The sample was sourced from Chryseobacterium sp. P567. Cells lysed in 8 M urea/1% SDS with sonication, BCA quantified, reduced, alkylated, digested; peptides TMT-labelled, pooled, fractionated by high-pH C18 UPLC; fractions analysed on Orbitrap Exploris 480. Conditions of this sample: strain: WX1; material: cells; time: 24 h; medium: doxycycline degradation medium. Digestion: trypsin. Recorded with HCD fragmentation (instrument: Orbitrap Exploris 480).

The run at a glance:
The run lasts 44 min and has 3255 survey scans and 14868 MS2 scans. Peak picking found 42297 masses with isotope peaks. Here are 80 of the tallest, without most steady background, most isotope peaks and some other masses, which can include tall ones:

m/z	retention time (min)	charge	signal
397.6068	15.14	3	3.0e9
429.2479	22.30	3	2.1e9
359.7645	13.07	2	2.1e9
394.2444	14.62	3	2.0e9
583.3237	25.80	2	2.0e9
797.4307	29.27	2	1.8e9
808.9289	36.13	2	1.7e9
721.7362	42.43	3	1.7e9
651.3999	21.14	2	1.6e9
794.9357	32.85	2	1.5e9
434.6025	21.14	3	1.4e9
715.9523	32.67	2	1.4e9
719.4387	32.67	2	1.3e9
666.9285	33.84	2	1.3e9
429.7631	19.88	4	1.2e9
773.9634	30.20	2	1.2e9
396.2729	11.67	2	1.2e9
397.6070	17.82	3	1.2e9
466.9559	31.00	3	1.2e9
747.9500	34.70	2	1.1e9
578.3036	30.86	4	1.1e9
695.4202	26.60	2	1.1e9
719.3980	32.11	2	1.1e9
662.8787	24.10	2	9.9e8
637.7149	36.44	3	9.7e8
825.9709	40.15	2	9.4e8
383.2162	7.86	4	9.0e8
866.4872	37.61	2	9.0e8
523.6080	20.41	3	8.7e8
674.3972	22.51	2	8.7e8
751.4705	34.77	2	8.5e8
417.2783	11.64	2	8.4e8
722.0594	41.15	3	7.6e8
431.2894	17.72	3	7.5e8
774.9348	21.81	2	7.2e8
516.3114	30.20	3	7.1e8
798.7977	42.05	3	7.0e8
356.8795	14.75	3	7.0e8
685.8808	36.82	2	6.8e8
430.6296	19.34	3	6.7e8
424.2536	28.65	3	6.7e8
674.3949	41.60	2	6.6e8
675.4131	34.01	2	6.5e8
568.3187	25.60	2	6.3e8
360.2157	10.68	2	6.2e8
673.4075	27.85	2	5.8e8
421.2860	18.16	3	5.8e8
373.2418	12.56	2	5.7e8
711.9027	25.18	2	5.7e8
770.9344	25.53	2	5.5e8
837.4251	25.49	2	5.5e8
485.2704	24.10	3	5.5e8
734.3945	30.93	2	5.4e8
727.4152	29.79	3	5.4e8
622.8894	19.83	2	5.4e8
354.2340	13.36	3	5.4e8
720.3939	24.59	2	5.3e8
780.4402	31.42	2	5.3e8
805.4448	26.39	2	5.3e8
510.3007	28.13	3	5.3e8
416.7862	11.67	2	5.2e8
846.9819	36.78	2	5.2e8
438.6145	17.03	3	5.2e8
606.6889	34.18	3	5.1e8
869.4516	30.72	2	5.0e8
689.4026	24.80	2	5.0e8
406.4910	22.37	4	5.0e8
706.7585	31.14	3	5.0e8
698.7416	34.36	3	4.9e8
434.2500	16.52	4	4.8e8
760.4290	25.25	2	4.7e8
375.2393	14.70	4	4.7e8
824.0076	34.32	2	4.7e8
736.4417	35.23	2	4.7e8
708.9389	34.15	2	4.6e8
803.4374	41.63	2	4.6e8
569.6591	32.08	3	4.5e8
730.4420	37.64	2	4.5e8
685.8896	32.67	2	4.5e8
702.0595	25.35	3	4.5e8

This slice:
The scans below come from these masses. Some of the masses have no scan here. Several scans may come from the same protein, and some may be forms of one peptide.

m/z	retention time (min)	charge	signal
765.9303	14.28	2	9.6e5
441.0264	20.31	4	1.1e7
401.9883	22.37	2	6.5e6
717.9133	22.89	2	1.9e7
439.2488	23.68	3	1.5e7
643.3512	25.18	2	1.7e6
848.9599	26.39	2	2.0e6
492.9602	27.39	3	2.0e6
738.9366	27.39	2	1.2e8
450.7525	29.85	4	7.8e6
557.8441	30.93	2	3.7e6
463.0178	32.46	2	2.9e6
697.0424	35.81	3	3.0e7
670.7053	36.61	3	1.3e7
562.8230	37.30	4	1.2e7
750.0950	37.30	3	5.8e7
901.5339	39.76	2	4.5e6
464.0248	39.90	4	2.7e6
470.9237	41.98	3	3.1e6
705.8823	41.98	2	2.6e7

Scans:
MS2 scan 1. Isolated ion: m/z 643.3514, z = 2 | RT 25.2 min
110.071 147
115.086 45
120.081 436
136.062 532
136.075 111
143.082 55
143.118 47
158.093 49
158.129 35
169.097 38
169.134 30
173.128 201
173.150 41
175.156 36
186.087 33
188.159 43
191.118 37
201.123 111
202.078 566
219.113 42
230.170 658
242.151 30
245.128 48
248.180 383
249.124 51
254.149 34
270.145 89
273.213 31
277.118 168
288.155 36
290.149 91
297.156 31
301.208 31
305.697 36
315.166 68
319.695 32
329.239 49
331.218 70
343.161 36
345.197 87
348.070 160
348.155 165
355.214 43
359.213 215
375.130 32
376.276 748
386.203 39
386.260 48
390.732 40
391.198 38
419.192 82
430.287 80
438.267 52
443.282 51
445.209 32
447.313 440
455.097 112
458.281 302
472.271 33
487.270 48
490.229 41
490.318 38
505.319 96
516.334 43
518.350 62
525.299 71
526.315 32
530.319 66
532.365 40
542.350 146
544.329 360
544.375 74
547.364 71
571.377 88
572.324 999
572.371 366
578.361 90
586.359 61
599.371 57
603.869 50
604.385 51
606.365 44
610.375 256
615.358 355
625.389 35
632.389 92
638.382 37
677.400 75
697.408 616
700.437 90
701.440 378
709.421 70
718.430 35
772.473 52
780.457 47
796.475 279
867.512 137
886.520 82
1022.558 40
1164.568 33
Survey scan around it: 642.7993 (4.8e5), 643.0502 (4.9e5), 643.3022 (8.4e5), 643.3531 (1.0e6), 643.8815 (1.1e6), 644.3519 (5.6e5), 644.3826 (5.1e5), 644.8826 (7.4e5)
Assigned peaks:
- y1 +K(tmt), 376.276
- y2 +A, 447.313
- y3 +Y, 610.375
- y4 +S, 697.408
- y5 +V, 796.475
- y6 +A, 867.512
- b2 +AA, 143.082
- b3 +F, 290.149
- b4 +E, 419.192
- b5 +A, 490.229
- y2-NH3, 430.287
- a2, 115.086
- a4, 391.198
- AFE internal, 348.155
- imm(F), 120.081
- imm(Y), 136.075
- tag ion, 230.170
Proposed peptides:
1) AAFEAVSYAK(tmt) (near certain, 99%)
From: Electron transfer flavoprotein subunit alpha/FixB family protein (EG352_04240, A0A1Z3W113, Chryseobacterium indologenes)

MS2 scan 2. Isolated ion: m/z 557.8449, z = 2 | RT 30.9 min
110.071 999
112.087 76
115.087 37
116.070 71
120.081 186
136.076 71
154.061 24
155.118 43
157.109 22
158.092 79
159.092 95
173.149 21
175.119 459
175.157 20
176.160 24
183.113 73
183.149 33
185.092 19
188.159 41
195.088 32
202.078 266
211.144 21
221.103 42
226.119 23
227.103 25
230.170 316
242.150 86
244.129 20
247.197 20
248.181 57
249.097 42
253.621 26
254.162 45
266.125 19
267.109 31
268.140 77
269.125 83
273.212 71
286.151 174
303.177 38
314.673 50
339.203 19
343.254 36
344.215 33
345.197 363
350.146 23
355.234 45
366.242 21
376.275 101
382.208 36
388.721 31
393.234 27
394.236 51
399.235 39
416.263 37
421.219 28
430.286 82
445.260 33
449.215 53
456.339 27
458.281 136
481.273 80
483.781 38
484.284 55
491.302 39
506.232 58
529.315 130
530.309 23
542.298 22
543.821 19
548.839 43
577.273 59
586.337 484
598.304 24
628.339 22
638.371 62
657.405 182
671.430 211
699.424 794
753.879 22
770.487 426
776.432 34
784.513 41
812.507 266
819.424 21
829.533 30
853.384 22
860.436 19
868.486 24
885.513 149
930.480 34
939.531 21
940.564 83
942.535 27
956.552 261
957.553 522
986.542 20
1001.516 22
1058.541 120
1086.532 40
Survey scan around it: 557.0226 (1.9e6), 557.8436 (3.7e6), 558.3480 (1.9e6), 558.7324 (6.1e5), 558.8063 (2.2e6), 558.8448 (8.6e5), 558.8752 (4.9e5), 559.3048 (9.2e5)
Assigned peaks:
- y1 +R, 175.119
- y2 +Q, 303.177
- y3 +I, 416.263
- y6 +AGL, 657.405
- y7 +I, 770.487
- b1 +(tmt)-D, 345.197
- b2 +I, 458.281
- b3 +A, 529.315
- b4 +G, 586.337
- b5 +L, 699.424
- b6 +I, 812.507
- b7 +Q, 940.564
- y1-H2O, 157.109
- y1-NH3, 158.092
- y2-NH3, 286.151
- y3-NH3, 399.235
- a2, 430.286
- a5, 671.430
- a6, 784.513
- precursor-H2O 2+, 548.839
- IAG internal, 242.150
- LIQ internal, 355.234
- imm(R-NH3), 112.087
- tag ion, 230.170
Proposed peptides:
1) (tmt)-DIAGLIQR (near certain, 98%)
From: Transcription-repair-coupling factor (mfd, A0A411DR78, Chryseobacterium indologenes)

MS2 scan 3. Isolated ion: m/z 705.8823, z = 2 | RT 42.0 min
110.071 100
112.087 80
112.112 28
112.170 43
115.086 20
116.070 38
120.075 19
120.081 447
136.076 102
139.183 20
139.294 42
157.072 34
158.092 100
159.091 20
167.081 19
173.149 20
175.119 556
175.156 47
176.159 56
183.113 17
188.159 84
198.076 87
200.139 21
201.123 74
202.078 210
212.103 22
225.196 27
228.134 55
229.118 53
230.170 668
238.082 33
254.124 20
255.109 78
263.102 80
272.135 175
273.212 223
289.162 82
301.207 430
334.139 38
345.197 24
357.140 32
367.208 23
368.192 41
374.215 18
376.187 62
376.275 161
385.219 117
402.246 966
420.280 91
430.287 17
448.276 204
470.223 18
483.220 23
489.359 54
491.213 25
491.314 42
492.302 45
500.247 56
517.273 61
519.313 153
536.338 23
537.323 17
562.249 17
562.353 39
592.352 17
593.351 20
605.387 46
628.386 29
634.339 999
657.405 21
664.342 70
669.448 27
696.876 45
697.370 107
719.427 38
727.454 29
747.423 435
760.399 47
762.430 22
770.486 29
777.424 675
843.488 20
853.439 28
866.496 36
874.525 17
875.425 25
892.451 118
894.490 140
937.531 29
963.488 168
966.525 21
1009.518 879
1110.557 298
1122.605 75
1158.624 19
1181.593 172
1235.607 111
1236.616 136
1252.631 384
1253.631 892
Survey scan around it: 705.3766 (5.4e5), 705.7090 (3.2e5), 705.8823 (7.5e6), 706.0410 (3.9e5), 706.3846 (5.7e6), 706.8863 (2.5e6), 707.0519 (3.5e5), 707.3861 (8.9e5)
Assigned peaks:
- y1 +R, 175.119
- y2 +N, 289.162
- y3 +L, 402.246
- y4 +D, 517.273
- y5 +F, 664.342
- y6 +L, 777.424
- y7 +D, 892.451
- y8 +A, 963.488
- y9 +F, 1110.557
- b1 +(tmt)-A, 301.207
- b2 +F, 448.276
- b3 +A, 519.313
- b4 +D, 634.339
- b5 +L, 747.423
- b6 +F, 894.490
- b7 +D, 1009.518
- b8 +L, 1122.605
- y1-NH3, 158.092
- y2-NH3, 272.135
- y3-NH3, 385.219
- y4-NH3, 500.247
- y6-NH3, 760.399
- y7-NH3, 875.425
- a1, 273.212
- a2, 420.280
- a3, 491.314
- a5, 719.427
- a6, 866.496
- precursor-H2O 2+, 696.876
- precursor-NH3 2+, 697.370
- LN-CO internal, 200.139
- DL-CO internal, 201.123
- LN internal, 228.134
- DL internal, 229.118
- FD internal, 263.102
- FAD internal, 334.139
- DLF internal, 376.187
- DLFD internal, 491.213
- imm(R-NH3), 112.087
- imm(F), 120.081
- tag ion, 230.170
Proposed peptides:
1) (tmt)-AFADLFDLNR (near certain, 99%)
From: XRE family transcriptional regulator (EU348_19435, A0A411DSC6, Chryseobacterium indologenes)

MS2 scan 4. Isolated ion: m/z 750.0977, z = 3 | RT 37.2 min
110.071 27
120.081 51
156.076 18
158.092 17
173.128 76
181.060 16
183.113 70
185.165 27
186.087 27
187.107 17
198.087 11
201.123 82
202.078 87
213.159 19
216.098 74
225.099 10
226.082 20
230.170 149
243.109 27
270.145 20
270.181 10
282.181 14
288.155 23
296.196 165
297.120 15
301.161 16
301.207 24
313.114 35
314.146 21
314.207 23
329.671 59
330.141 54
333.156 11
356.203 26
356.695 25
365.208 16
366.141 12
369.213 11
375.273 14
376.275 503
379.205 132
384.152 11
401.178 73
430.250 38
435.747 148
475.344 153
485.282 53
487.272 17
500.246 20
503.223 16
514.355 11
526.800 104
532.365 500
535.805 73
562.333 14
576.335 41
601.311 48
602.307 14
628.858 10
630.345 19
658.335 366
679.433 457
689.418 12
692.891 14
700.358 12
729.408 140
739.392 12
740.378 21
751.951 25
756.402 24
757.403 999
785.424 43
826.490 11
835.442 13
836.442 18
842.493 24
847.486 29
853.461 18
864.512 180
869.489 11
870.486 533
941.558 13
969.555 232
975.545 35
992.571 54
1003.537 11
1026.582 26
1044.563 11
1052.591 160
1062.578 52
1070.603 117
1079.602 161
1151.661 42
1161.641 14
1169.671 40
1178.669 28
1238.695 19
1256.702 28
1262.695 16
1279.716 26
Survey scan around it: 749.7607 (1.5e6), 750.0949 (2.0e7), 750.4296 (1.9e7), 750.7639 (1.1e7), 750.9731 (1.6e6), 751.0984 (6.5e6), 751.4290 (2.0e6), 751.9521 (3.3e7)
Assigned peaks:
- y1 +K(tmt), 376.275
- y2 +V, 475.344
- y3 +G, 532.365
- y4 +F, 679.433
- y6 +NA, 864.512
- y7 +Q, 992.571
- y8 +S, 1079.602
- y9 +V, 1178.669
- y10 +T, 1279.716
- b1 +(tmt)-A, 301.207
- b2 +E, 430.250
- b3 +G, 487.272
- b4 +N, 601.311
- b5 +G, 658.335
- b6 +V, 757.403
- b7 +I, 870.486
- b8 +V, 969.555
- b9 +T, 1070.603
- b10 +V, 1169.671
- b11 +S, 1256.702
- y3-H2O, 514.355
- y6-NH3, 847.486
- y7-NH3, 975.545
- y8-NH3, 1062.578
- y9-NH3, 1161.641
- y10-NH3, 1262.695
- b6-H2O, 739.392
- b6-NH3, 740.378
- b7-NH3, 853.461
- b9-H2O, 1052.591
- b10-H2O, 1151.661
- b11-H2O, 1238.695
- a6, 729.408
- a7, 842.493
- a8, 941.558
- NA-CO internal, 158.092
- VT-CO internal, 173.128
- VT-H2O internal, 183.113
- VI-CO internal, 185.165
- NA internal, 186.087
- VS internal, 187.107
- SQ-H2O internal, 198.087
- VT internal, 201.123
- VI internal, 213.159
- SQ internal, 216.098
- QN internal, 243.109
- TVS-H2O internal, 270.145
- GVI internal, 270.181
- TVS internal, 288.155
- IVT-H2O internal, 296.196
- QNA internal, 314.146
- IVT internal, 314.207
- SQN internal, 330.141
- NAF internal, 333.156
- SQNA internal, 401.178
- imm(F), 120.081
- tag ion, 230.170
Proposed peptides:
1) (tmt)-AEGNGVIVTVSQNAFGVK(tmt) (near certain, 99%)
From: Electron transfer flavoprotein subunit alpha/FixB family protein (EG352_04240, A0A1Z3W113, Chryseobacterium indologenes)

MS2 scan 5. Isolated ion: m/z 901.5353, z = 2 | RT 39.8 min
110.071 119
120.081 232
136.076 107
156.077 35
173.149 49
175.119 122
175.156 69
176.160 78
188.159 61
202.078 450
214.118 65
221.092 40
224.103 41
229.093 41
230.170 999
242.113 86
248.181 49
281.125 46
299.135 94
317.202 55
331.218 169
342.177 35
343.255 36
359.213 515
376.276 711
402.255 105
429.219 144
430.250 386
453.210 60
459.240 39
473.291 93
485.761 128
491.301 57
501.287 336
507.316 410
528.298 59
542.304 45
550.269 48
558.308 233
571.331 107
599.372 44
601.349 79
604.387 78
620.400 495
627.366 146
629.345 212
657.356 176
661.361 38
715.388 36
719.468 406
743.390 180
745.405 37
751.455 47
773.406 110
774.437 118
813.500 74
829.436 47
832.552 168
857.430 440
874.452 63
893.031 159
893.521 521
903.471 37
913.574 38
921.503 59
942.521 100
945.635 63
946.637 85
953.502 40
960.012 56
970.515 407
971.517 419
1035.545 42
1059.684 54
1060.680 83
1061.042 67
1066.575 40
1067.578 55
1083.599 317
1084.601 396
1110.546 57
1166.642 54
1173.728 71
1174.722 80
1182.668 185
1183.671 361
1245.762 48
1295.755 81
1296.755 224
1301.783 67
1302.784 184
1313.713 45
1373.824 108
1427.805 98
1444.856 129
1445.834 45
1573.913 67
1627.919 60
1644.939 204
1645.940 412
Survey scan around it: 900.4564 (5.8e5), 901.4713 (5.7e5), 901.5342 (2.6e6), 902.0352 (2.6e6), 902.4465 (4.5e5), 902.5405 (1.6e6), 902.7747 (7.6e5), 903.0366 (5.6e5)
Assigned peaks:
- y1 +K(tmt), 376.276
- y2 +M, 507.316
- y3 +L, 620.400
- y4 +V, 719.468
- y5 +I, 832.552
- y6 +L, 945.635
- y7 +N, 1059.684
- y8 +N, 1173.728
- y10 +GA, 1301.783
- b1 +(tmt)-E, 359.213
- b2 +A, 430.250
- b3 +A, 501.287
- b4 +G, 558.308
- b5 +A, 629.345
- b6 +N, 743.390
- b7 +N, 857.430
- b8 +L, 970.515
- b9 +I, 1083.599
- b10 +V, 1182.668
- b11 +L, 1295.755
- b9-NH3, 1066.575
- a1, 331.218
- a2, 402.255
- a3, 473.291
- a5, 601.349
- a7, 829.436
- a8, 942.521
- NN internal, 229.093
- NNL internal, 342.177
- tag ion, 230.170
- b8 isotope, 971.517
- b9 isotope, 1084.601
- y8 isotope, 1174.722
Proposed peptides:
1) (tmt)-EAAGANNLIVLMK(tmt) (near certain, 99%)
From: Amino acid permease (EG352_00320, A0A1Z3VYJ2, Chryseobacterium indologenes)

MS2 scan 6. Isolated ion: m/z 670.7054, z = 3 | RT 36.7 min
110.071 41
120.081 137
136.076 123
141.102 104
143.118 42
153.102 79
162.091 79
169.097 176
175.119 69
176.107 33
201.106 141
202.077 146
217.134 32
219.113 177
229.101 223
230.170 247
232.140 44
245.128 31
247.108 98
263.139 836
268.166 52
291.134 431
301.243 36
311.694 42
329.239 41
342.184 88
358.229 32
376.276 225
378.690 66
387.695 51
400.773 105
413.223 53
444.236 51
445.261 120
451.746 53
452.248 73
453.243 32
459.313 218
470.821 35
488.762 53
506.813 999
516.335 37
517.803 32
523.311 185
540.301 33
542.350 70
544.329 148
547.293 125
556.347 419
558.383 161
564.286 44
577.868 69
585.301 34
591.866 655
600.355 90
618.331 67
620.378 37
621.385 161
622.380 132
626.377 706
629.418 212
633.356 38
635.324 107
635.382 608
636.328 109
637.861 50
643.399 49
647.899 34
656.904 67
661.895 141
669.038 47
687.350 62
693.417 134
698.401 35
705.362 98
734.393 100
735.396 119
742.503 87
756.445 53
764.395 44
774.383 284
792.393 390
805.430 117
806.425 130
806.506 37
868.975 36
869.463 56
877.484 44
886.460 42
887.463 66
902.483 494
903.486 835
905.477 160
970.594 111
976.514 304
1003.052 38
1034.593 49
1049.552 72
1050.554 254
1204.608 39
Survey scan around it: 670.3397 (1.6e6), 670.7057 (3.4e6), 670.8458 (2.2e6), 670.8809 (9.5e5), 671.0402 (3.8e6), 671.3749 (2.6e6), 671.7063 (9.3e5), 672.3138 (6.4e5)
Assigned peaks:
- y1 +K(tmt), 376.276
- y2 +M(ox), 523.311
- y3 +V, 622.380
- y3 2+, 311.694
- y4 +A, 693.417
- y5 +L, 806.506
- y7 +PM, 1034.593
- y7 2+, 517.803
- b3 +(tmt)-TTD, 547.293
- b4 +A, 618.331
- b5 +S, 705.362
- b6 +S, 792.393
- b7 +I, 905.477
- b8 +A, 976.514
- b10 +PM, 1204.608
- y2-CH4SO, 459.313
- y3-CH4SO, 558.383
- y4-CH4SO, 629.418
- y5-CH4SO, 742.503
- y7-CH4SO, 970.594
- b5-H2O, 687.350
- b6-H2O, 774.383
- b7-H2O, 887.463
- a6, 764.395
- a7, 877.484
- tag ion, 230.170
Proposed peptides:
1) (tmt)-TTDASSIAPMLAVM(ox)K(tmt) (near certain, 99%)
From: Electron transfer flavoprotein subunit alpha/FixB family protein (EG352_04240, A0A1Z3W113, Chryseobacterium indologenes)

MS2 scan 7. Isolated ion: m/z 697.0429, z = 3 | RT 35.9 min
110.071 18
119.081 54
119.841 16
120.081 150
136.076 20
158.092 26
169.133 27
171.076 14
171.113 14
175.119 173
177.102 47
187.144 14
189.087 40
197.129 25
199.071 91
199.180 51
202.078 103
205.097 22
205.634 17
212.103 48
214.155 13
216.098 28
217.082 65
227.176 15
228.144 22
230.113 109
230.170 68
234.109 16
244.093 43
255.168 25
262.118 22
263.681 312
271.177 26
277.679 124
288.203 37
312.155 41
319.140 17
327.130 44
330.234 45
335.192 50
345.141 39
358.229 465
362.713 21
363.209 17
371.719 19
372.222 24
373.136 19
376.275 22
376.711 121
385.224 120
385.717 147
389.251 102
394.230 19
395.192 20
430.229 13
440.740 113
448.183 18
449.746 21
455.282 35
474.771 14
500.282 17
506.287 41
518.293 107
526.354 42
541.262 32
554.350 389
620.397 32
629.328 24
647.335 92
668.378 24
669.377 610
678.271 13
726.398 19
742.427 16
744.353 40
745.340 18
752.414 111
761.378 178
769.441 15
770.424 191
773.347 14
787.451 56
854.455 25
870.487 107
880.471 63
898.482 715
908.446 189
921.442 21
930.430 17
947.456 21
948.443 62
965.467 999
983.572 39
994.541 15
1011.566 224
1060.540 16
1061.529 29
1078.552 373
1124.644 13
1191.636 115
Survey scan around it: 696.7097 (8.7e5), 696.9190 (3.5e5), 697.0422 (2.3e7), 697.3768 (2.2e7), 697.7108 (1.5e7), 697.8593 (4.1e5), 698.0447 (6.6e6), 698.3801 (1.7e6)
Assigned peaks:
- y1 +R, 175.119
- y2 +L, 288.203
- y3 +T, 389.251
- y4 +E, 518.293
- y5 +E, 647.335
- y6 +N, 761.378
- y7 +F, 908.446
- y8 +G, 965.467
- y9 +I, 1078.552
- y10 +L, 1191.636
- b1 +(tmt)-Q, 358.229
- b2 +P, 455.282
- b3 +V, 554.350
- b4 +D, 669.377
- b5 +T, 770.424
- b6 +Q, 898.482
- b7 +L, 1011.566
- b8 +I, 1124.644
- y1-NH3, 158.092
- y2-NH3, 271.177
- y3-NH3, 372.222
- y4-H2O, 500.282
- y5-H2O, 629.328
- y6-NH3, 744.353
- y8-H2O, 947.456
- y8-NH3, 948.443
- y9-H2O, 1060.540
- y9-NH3, 1061.529
- b5-H2O, 752.414
- b6-H2O, 880.471
- b7-NH3, 994.541
- a1, 330.234
- a3, 526.354
- a5, 742.427
- a6, 870.487
- a7, 983.572
- PV-CO internal, 169.133
- IG internal, 171.113
- GF-CO internal, 177.102
- DT-CO internal, 189.087
- PV internal, 197.129
- DT-H2O internal, 199.071
- LI-CO internal, 199.180
- GF internal, 205.097
- TQ-H2O internal, 212.103
- NE-CO internal, 216.098
- DT internal, 217.082
- LI internal, 227.176
- TQ internal, 230.113
- NE internal, 244.093
- FN internal, 262.118
- PVD internal, 312.155
- GFN internal, 319.140
- DTQ-H2O internal, 327.130
- DTQ internal, 345.141
- NEE internal, 373.136
- GFNE internal, 448.183
- PVDTQ internal, 541.262
- imm(F), 120.081
- tag ion, 230.170
Proposed peptides:
1) (tmt)-QPVDTQLIGFNEETLR (near certain, 99%)
From: Transcription-repair-coupling factor (mfd, A0A411DR78, Chryseobacterium indologenes)

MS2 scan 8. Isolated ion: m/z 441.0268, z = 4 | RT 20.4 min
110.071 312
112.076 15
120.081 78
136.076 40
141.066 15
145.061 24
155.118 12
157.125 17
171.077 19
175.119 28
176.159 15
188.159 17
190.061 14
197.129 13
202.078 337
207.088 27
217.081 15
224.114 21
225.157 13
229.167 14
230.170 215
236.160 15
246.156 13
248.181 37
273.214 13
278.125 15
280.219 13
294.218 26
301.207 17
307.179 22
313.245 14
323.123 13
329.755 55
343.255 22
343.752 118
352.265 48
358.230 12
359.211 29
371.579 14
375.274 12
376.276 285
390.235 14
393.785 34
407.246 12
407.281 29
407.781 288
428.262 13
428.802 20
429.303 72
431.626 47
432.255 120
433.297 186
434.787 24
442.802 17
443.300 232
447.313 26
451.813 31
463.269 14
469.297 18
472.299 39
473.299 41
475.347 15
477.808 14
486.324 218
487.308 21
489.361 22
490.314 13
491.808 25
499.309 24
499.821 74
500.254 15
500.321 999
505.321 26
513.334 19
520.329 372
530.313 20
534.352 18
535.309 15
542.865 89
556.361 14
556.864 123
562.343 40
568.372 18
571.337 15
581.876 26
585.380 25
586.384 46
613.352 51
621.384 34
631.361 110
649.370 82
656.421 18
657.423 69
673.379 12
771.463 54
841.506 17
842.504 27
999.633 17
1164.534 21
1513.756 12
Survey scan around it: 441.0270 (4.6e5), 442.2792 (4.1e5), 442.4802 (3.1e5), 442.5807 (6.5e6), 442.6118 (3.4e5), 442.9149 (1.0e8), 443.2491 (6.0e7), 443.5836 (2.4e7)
Assigned peaks:
- y1 +K(tmt), 376.276
- y2 +G, 433.297
- y3 +S, 520.329
- y4 +E, 649.370
- b1 2+ +(tmt)-K(tmt), 294.218
- b2 2+ +V, 343.752
- b3 2+ +Q, 407.781
- b4 2+ +A, 443.300
- b5 +N, 999.633
- b5 2+, 500.321
- b6 2+ +I, 556.864
- b7 2+ +E, 621.384
- y4-H2O, 631.361
- b4-NH3 2+, 434.787
- b5-NH3 2+, 491.808
- SG internal, 145.061
- ES internal, 217.081
- tag ion, 230.170
Proposed peptides:
1) (tmt)-K(tmt)VQANIESGK(tmt) (near certain, 99%)
From: Small ribosomal subunit protein uS19 (rpsS, A0A0N0IVC5, Chryseobacterium indologenes)

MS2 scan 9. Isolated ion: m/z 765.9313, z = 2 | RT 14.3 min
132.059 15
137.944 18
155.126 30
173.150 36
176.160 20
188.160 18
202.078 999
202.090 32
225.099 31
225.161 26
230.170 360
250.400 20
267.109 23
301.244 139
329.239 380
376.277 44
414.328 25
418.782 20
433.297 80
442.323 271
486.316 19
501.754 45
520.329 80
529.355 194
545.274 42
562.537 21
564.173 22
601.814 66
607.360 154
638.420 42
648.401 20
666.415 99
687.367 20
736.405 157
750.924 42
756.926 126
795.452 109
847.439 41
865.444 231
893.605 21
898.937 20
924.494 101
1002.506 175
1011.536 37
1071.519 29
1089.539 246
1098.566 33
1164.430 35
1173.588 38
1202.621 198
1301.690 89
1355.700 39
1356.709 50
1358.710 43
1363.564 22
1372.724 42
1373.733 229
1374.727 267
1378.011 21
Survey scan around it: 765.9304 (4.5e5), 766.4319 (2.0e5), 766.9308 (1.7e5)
Assigned peaks:
- y1 +K(tmt), 376.277
- y2 +G, 433.297
- y3 +S, 520.329
- y4 +S, 607.360
- y5 +Q(deam), 736.405
- y6 +E, 865.444
- y7 +H, 1002.506
- y7 2+, 501.754
- y8 +S, 1089.539
- y8 2+, 545.274
- y9 +I, 1202.621
- y9 2+, 601.814
- b1 +(tmt)-V, 329.239
- b2 +I, 442.323
- b3 +S, 529.355
- b4 +H, 666.415
- b5 +E, 795.452
- b6 +Q(deam), 924.494
- b7 +S, 1011.536
- b8 +S, 1098.566
- y6-H2O, 847.439
- y8-H2O, 1071.519
- b4-H2O, 648.401
- a1, 301.244
- a2, 414.328
- a4, 638.420
- precursor-H2O 2+, 756.926
- SH internal, 225.099
- HE internal, 267.109
- tag ion, 230.170
Proposed peptides:
1) (tmt)-VISHEQ(deam)SSGK(tmt) (near certain, 99%)
From: Electron transfer flavoprotein subunit alpha/FixB family protein (EG352_04240, A0A1Z3W113, Chryseobacterium indologenes)

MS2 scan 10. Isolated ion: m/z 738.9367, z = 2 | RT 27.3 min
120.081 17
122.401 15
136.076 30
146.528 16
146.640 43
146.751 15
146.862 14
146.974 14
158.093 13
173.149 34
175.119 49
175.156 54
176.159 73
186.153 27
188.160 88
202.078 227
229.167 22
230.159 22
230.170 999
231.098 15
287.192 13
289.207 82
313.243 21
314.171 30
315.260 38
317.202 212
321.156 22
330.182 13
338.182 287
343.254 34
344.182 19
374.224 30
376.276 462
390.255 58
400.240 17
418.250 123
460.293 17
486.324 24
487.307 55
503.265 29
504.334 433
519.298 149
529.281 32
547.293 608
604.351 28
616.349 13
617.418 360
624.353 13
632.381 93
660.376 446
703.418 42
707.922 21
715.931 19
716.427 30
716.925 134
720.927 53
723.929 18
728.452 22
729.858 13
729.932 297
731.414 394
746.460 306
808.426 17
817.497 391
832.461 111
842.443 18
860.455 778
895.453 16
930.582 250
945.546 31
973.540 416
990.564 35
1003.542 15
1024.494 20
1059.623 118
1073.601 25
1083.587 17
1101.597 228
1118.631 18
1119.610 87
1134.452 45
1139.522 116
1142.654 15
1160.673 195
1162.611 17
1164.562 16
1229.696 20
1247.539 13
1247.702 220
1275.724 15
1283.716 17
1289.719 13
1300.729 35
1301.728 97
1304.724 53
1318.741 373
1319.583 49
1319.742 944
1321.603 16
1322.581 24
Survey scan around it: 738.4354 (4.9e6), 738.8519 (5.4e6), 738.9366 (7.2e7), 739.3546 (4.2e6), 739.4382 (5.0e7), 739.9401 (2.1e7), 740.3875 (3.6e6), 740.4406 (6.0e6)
Assigned peaks:
- y1 +K(tmt), 376.276
- y2 +Q, 504.334
- y3 +I, 617.418
- y4 +E, 746.460
- y5 +A, 817.497
- y6 +L, 930.582
- y7 +E, 1059.623
- y8 +T, 1160.673
- b1 +(tmt)-S, 317.202
- b2 +T, 418.250
- b3 +E, 547.293
- b4 +L, 660.376
- b5 +A, 731.414
- b6 +E, 860.455
- b7 +I, 973.540
- b8 +Q, 1101.597
- y2-H2O, 486.324
- y2-NH3, 487.307
- y4-H2O, 728.452
- y8-H2O, 1142.654
- b2-H2O, 400.240
- b3-H2O, 529.281
- b6-H2O, 842.443
- b8-H2O, 1083.587
- a1, 289.207
- a2, 390.255
- a3, 519.298
- a4, 632.381
- a5, 703.418
- a6, 832.461
- a7, 945.546
- a8, 1073.601
- precursor-H2O 2+, 729.932
- TE internal, 231.098
- ELA internal, 314.171
- TEL internal, 344.182
- tag ion, 230.170
Proposed peptides:
1) (tmt)-STELAEIQK(tmt) (near certain, 99%)
From: Efflux RND transporter periplasmic adaptor subunit (EU348_02270, A0A411DI33, Chryseobacterium indologenes)

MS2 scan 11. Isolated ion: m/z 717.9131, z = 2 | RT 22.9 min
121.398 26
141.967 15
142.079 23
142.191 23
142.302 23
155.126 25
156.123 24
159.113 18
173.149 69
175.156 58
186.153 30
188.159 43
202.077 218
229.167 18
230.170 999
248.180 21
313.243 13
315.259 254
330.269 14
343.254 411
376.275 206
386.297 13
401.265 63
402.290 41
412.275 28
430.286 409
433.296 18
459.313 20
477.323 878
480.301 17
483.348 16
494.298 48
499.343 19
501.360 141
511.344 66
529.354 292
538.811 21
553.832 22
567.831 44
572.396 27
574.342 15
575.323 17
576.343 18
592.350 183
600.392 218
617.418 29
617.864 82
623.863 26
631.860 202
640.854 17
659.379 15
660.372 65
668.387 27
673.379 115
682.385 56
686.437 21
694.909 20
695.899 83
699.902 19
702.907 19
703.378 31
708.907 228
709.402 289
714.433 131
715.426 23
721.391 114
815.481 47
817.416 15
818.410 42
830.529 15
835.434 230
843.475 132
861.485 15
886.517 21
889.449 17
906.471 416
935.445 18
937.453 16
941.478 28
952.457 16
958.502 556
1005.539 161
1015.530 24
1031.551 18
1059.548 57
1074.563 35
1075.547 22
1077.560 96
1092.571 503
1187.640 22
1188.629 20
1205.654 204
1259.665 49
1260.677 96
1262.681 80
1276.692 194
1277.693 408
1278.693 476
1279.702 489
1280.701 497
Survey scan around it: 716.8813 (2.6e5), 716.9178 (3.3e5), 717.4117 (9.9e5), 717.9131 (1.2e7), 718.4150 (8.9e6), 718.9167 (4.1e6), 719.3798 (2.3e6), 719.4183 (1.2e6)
Assigned peaks:
- y1 +K(tmt), 376.275
- y2 +T, 477.323
- y3 +D, 592.350
- y4 +E, 721.391
- y5 +N, 835.434
- y6 +A, 906.471
- y7 +V, 1005.539
- y8 +S, 1092.571
- b1 +(tmt)-L, 343.254
- b2 +S, 430.286
- b3 +V, 529.354
- b4 +A, 600.392
- b5 +N, 714.433
- b6 +E, 843.475
- b7 +D, 958.502
- b8 +T, 1059.548
- y2-H2O, 459.313
- y3-H2O, 574.342
- y3-NH3, 575.323
- y4-H2O, 703.378
- y5-H2O, 817.416
- y5-NH3, 818.410
- y6-NH3, 889.449
- y8-H2O, 1074.563
- y8-NH3, 1075.547
- b2-H2O, 412.275
- b3-H2O, 511.344
- b7-NH3, 941.478
- a1, 315.259
- a2, 402.290
- a3, 501.360
- a4, 572.396
- a5, 686.437
- a6, 815.481
- a8, 1031.551
- precursor-H2O 2+, 708.907
- precursor-NH3 2+, 709.402
- tag ion, 230.170
Proposed peptides:
1) (tmt)-LSVANEDTK(tmt) (near certain, 99%)
From: Electron transfer flavoprotein subunit alpha/FixB family protein (EG352_04240, A0A1Z3W113, Chryseobacterium indologenes)

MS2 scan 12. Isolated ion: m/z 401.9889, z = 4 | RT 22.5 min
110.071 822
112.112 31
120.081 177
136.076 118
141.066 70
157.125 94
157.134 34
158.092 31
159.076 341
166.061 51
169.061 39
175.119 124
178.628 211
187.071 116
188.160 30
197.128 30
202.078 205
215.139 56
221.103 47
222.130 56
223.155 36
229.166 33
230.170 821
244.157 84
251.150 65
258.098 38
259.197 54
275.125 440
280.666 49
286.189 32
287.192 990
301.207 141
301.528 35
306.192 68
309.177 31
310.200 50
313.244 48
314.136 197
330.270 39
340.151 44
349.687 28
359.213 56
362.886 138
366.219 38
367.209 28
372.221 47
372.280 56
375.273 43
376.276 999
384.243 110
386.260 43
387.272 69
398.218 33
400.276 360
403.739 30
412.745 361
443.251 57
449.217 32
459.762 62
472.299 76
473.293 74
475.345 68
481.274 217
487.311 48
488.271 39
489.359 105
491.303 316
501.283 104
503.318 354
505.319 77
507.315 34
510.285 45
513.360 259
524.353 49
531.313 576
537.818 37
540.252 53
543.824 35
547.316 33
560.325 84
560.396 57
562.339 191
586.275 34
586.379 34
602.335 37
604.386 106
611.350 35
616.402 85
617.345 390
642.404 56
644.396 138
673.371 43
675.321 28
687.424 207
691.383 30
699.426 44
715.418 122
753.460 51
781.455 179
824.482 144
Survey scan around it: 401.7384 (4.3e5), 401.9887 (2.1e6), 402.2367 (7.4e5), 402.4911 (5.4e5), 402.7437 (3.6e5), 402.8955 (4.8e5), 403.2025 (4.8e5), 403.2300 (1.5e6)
Assigned peaks:
- y1 +K(tmt), 376.276
- y2 +D, 491.303
- y3 +L, 604.386
- y4 +T(-h2o), 687.424
- y5 +H, 824.482
- y5 2+, 412.745
- y6 2+ +H, 481.274
- y7 2+ +I, 537.818
- y8 2+ +F, 611.350
- b1 +(tmt)-G, 287.192
- b2 +P, 384.243
- b3 +F, 531.313
- b4 +I, 644.396
- b5 +H, 781.455
- b6 2+ +H, 459.762
- b7 2+ +T(-h2o), 501.283
- y2-H2O, 473.293
- y3-H2O, 586.379
- y5-H2O 2+, 403.739
- a1, 259.197
- a3, 503.318
- a4, 616.402
- a5, 753.460
- T(-h2o)L internal, 197.128
- HT(-h2o) internal, 221.103
- IH-CO internal, 223.155
- IH internal, 251.150
- HH internal, 275.125
- FIH internal, 398.218
- HT(-h2o)LD internal, 449.217
- imm(H), 110.071
- imm(F), 120.081
- tag ion, 230.170
Proposed peptides:
1) (tmt)-GPFIHHT(-h2o)LDK(tmt) (very likely, 90%)
From: Small ribosomal subunit protein uS19 (rpsS, A0A0N0IVC5, Chryseobacterium indologenes)

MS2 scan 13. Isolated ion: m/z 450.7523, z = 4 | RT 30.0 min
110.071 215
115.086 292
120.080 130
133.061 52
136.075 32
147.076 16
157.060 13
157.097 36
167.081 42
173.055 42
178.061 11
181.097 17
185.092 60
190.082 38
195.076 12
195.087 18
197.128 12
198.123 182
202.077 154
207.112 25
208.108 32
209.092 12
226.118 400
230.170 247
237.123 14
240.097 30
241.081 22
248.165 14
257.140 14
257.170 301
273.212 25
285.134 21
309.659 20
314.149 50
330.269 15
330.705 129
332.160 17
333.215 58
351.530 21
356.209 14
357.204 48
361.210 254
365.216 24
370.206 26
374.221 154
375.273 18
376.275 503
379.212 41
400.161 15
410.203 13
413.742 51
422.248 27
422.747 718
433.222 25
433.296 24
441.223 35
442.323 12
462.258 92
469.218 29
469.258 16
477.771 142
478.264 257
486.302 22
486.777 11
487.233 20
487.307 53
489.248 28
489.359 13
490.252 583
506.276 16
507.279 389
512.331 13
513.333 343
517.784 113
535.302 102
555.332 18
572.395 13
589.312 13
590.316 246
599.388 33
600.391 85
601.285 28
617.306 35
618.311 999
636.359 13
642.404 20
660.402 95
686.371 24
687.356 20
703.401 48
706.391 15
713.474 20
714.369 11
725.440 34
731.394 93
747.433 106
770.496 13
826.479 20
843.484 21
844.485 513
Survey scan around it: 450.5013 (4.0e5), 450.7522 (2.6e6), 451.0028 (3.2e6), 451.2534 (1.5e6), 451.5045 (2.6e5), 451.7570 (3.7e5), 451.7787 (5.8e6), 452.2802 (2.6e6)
Assigned peaks:
- y1 +K(tmt), 376.275
- y2 +H, 513.333
- y2 2+, 257.170
- y3 +F, 660.402
- y3 2+, 330.705
- y4 +S, 747.433
- y4 2+, 374.221
- y5 +P, 844.485
- y5 2+, 422.747
- y6 2+ +Q, 486.777
- y7 2+ +P, 535.302
- y7 3+, 357.204
- b1 +(tmt)-M, 361.210
- b2 +E, 490.252
- b3 +Q, 618.311
- b4 +L, 731.394
- y4-H2O 2+, 365.216
- y5-H2O, 826.479
- y5-H2O 2+, 413.742
- y6-H2O 2+, 477.771
- y6-NH3 2+, 478.264
- b3-NH3, 601.285
- b4-NH3, 714.369
- a1, 333.215
- a2, 462.258
- a3, 590.316
- a4, 703.401
- PS-CO internal, 157.097
- PS-H2O internal, 167.081
- PS internal, 185.092
- PQ-CO internal, 198.123
- PQ internal, 226.118
- FH-CO internal, 257.140
- FH internal, 285.134
- PSF-H2O internal, 314.149
- PSF internal, 332.160
- PQPS internal, 410.203
- PSFH internal, 469.218
- imm(H), 110.071
- imm(F), 120.080
- tag ion, 230.170
Proposed peptides:
1) (tmt)-MEQLPQPSFHK(tmt) (near certain, 99%)
From: Transcription-repair-coupling factor (mfd, A0A411DR78, Chryseobacterium indologenes)

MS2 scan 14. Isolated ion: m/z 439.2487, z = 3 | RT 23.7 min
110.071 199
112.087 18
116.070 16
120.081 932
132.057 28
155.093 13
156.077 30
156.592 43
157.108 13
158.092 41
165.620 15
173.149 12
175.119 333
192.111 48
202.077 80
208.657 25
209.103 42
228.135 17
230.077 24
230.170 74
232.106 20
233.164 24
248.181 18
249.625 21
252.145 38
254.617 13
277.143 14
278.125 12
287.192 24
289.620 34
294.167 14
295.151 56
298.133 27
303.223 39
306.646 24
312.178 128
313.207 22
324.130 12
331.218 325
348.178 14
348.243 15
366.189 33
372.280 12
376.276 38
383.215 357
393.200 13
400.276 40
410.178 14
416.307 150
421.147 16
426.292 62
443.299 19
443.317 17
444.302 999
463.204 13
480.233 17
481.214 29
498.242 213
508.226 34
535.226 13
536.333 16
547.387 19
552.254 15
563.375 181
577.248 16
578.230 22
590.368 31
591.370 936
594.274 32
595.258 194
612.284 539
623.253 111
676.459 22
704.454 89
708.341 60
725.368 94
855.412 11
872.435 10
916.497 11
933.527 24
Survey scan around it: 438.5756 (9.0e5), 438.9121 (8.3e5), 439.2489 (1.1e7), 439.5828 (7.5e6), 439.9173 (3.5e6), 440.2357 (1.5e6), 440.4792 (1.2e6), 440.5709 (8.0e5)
Assigned peaks:
- y1 +R, 175.119
- y2 +H, 312.178
- y2 2+, 156.592
- y3 +A, 383.215
- y3 2+, 192.111
- y4 +D, 498.242
- y4 2+, 249.625
- y5 +N, 612.284
- y5 2+, 306.646
- y6 +I, 725.368
- y7 +F, 872.435
- b1 +(tmt)-T, 331.218
- b2 +I, 444.302
- b3 +F, 591.370
- b4 +I, 704.454
- b6 +ND, 933.527
- y1-H2O, 157.108
- y1-NH3, 158.092
- y2-H2O, 294.167
- y2-NH3, 295.151
- y3-NH3, 366.189
- y4-H2O, 480.233
- y4-NH3, 481.214
- y5-H2O, 594.274
- y5-NH3, 595.258
- y5-NH3 2+, 298.133
- y6-NH3, 708.341
- y7-NH3, 855.412
- b2-H2O, 426.292
- b6-NH3, 916.497
- a1, 303.223
- a2, 416.307
- a3, 563.375
- a4, 676.459
- AH internal, 209.103
- IN internal, 228.135
- ND internal, 230.077
- DAH internal, 324.130
- imm(H), 110.071
- imm(R-NH3), 112.087
- imm(F), 120.081
- tag ion, 230.170
Proposed peptides:
1) (tmt)-TIFINDAHR (near certain, 99%)
From: Transcription-repair-coupling factor (mfd, A0A411DR78, Chryseobacterium indologenes)

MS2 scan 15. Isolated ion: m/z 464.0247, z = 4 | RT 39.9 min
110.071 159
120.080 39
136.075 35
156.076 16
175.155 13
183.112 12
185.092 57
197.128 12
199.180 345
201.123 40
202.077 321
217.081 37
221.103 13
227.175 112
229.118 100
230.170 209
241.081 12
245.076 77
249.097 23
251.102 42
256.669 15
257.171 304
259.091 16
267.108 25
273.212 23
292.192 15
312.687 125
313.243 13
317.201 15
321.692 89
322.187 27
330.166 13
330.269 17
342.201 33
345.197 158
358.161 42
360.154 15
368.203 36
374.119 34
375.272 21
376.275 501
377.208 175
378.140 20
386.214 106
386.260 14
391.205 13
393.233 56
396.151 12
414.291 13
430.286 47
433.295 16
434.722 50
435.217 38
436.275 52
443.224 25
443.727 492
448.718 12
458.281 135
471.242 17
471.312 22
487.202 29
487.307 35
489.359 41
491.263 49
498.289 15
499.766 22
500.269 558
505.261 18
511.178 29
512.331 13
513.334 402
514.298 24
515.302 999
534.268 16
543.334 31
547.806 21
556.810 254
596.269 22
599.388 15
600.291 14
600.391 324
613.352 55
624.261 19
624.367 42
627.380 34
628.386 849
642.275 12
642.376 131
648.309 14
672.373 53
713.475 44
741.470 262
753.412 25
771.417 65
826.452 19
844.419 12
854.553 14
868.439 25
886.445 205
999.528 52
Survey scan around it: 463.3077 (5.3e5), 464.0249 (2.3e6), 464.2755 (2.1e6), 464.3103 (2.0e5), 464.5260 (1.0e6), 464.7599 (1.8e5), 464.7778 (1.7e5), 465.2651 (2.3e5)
Assigned peaks:
- y1 +K(tmt), 376.275
- y2 +H, 513.334
- y2 2+, 257.171
- y3 +E, 642.376
- y3 2+, 321.692
- y4 +E, 771.417
- y4 2+, 386.214
- y5 +D, 886.445
- y5 2+, 443.727
- y6 +I, 999.528
- y6 2+, 500.269
- y7 2+ +I, 556.810
- y8 2+ +L, 613.352
- b1 +(tmt)-D, 345.197
- b2 +L, 458.281
- b3 +G, 515.302
- b4 +L, 628.386
- b5 +L, 741.470
- b6 +I, 854.553
- y3-H2O, 624.367
- y3-H2O 2+, 312.687
- y4-H2O, 753.412
- y4-H2O 2+, 377.208
- y5-H2O, 868.439
- y5-H2O 2+, 434.722
- y5-NH3 2+, 435.217
- y6-H2O 2+, 491.263
- y7-H2O 2+, 547.806
- a1, 317.201
- a2, 430.286
- a3, 487.307
- a4, 600.391
- a5, 713.475
- LL-CO internal, 199.180
- ID-CO internal, 201.123
- DE-CO internal, 217.081
- LL internal, 227.175
- ID internal, 229.118
- EE-H2O internal, 241.081
- DE internal, 245.076
- EH-H2O internal, 249.097
- EE internal, 259.091
- EH internal, 267.108
- IID internal, 342.201
- IDE internal, 358.161
- DEE internal, 374.119
- EEH-H2O internal, 378.140
- EEH internal, 396.151
- IIDE internal, 471.242
- IDEE internal, 487.202
- DEEH internal, 511.178
- imm(H), 110.071
- tag ion, 230.170
Proposed peptides:
1) (tmt)-DLGLLIIDEEHK(tmt) (near certain, 99%)
From: Transcription-repair-coupling factor (mfd, A0A411DR78, Chryseobacterium indologenes)

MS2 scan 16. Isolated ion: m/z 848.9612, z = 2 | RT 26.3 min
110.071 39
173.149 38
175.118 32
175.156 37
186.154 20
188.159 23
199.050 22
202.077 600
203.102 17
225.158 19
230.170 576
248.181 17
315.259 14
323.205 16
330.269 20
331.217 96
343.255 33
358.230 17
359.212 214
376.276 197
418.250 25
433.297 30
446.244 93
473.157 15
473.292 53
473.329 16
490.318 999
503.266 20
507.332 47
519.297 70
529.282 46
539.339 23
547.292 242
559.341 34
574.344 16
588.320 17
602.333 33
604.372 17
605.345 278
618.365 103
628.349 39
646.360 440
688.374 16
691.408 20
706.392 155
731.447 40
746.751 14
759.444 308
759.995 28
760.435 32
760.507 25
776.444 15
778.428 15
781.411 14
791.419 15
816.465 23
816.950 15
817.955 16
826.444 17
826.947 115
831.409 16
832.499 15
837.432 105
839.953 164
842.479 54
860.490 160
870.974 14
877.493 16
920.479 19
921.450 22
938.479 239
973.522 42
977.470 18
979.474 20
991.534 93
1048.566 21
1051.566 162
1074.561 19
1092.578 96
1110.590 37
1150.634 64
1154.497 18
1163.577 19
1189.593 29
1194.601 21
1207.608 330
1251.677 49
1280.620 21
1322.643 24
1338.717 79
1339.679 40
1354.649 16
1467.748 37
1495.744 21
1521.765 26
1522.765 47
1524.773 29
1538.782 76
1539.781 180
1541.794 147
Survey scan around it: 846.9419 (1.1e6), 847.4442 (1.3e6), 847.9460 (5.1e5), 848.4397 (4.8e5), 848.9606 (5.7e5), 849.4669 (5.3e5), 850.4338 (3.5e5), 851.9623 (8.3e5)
Assigned peaks:
- y1 +K(tmt), 376.276
- y2 +N, 490.318
- y3 +N(deam), 605.345
- y4 +T, 706.392
- y5 +M, 837.432
- y6 +T, 938.479
- y7 +I, 1051.566
- y8 +V, 1150.634
- y9 +T, 1251.677
- y10 +S, 1338.717
- b1 +(tmt)-E, 359.212
- b2 +S, 446.244
- b3 +T, 547.292
- b4 +V, 646.360
- b5 +I, 759.444
- b6 +T, 860.490
- b7 +M, 991.534
- b8 +T, 1092.578
- b9 +N(deam), 1207.608
- y2-NH3, 473.292
- y3-NH3, 588.320
- y6-NH3, 921.450
- b3-H2O, 529.282
- b4-H2O, 628.349
- b6-H2O, 842.479
- b7-H2O, 973.522
- b8-H2O, 1074.561
- b9-H2O, 1189.593
- a1, 331.217
- a2, 418.250
- a3, 519.297
- a4, 618.365
- a5, 731.447
- a6, 832.499
- precursor-H2O 2+, 839.953
- tag ion, 230.170
Proposed peptides:
1) (tmt)-ESTVITMTN(deam)NK(tmt) (near certain, 99%)
From: histidine kinase (EU348_07435, A0A411DKY7, Chryseobacterium indologenes)

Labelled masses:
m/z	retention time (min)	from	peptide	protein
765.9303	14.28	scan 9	(tmt)-VISHEQ(deam)SSGK(tmt)	Electron transfer flavoprotein subunit alpha/FixB family protein (A0A1Z3W113)
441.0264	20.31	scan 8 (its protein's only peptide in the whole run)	(tmt)-K(tmt)VQANIESGK(tmt)	rpsS (rests on one peptide)
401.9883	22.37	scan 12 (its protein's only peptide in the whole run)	(tmt)-GPFIHHT(-h2o)LDK(tmt)	rpsS (rests on one peptide)
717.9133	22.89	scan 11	(tmt)-LSVANEDTK(tmt)	Electron transfer flavoprotein subunit alpha/FixB family protein (A0A1Z3W113)
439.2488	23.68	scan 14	(tmt)-TIFINDAHR	mfd
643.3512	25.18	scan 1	AAFEAVSYAK(tmt)	Electron transfer flavoprotein subunit alpha/FixB family protein (A0A1Z3W113)
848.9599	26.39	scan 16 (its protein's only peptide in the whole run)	(tmt)-ESTVITMTN(deam)NK(tmt)	histidine kinase (A0A411DKY7) (rests on one peptide)
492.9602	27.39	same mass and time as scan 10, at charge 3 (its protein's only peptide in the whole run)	(tmt)-STELAEIQK(tmt)	Efflux RND transporter periplasmic adaptor subunit (A0A411DI33) (rests on one peptide)
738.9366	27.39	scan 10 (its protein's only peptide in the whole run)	(tmt)-STELAEIQK(tmt)	Efflux RND transporter periplasmic adaptor subunit (A0A411DI33) (rests on one peptide)
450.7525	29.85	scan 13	(tmt)-MEQLPQPSFHK(tmt)	mfd
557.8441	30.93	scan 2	(tmt)-DIAGLIQR	mfd
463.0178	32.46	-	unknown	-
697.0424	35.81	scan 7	(tmt)-QPVDTQLIGFNEETLR	mfd
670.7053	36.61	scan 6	(tmt)-TTDASSIAPMLAVM(ox)K(tmt)	Electron transfer flavoprotein subunit alpha/FixB family protein (A0A1Z3W113)
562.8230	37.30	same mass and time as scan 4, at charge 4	(tmt)-AEGNGVIVTVSQNAFGVK(tmt)	Electron transfer flavoprotein subunit alpha/FixB family protein (A0A1Z3W113)
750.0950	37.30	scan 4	(tmt)-AEGNGVIVTVSQNAFGVK(tmt)	Electron transfer flavoprotein subunit alpha/FixB family protein (A0A1Z3W113)
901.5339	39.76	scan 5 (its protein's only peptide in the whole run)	(tmt)-EAAGANNLIVLMK(tmt)	Amino acid permease (A0A1Z3VYJ2) (rests on one peptide)
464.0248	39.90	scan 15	(tmt)-DLGLLIIDEEHK(tmt)	mfd
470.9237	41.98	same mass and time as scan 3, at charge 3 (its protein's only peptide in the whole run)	(tmt)-AFADLFDLNR	XRE family transcriptional regulator (A0A411DSC6) (rests on one peptide)
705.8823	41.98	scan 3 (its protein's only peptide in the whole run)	(tmt)-AFADLFDLNR	XRE family transcriptional regulator (A0A411DSC6) (rests on one peptide)

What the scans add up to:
- Scans 1, 4, 6, 9 and 11: 5 peptides of Electron transfer flavoprotein subunit alpha/FixB family protein (EG352_04240, A0A1Z3W113, Chryseobacterium indologenes). These scans cover residues 17-26, 92-106, 141-158 and 171-189 of its 315 residues.
- Scans 2, 7, 13, 14 and 15: 5 peptides of Transcription-repair-coupling factor (mfd, A0A411DR78, Chryseobacterium indologenes). These scans cover residues 327-337, 680-691, 742-757, 782-789 and 840-848 of its 1122 residues.
- Scans 8 and 12: 2 peptides of Small ribosomal subunit protein uS19 (rpsS, A0A0N0IVC5, Chryseobacterium indologenes). These scans cover residues 8-27 of its 92 residues.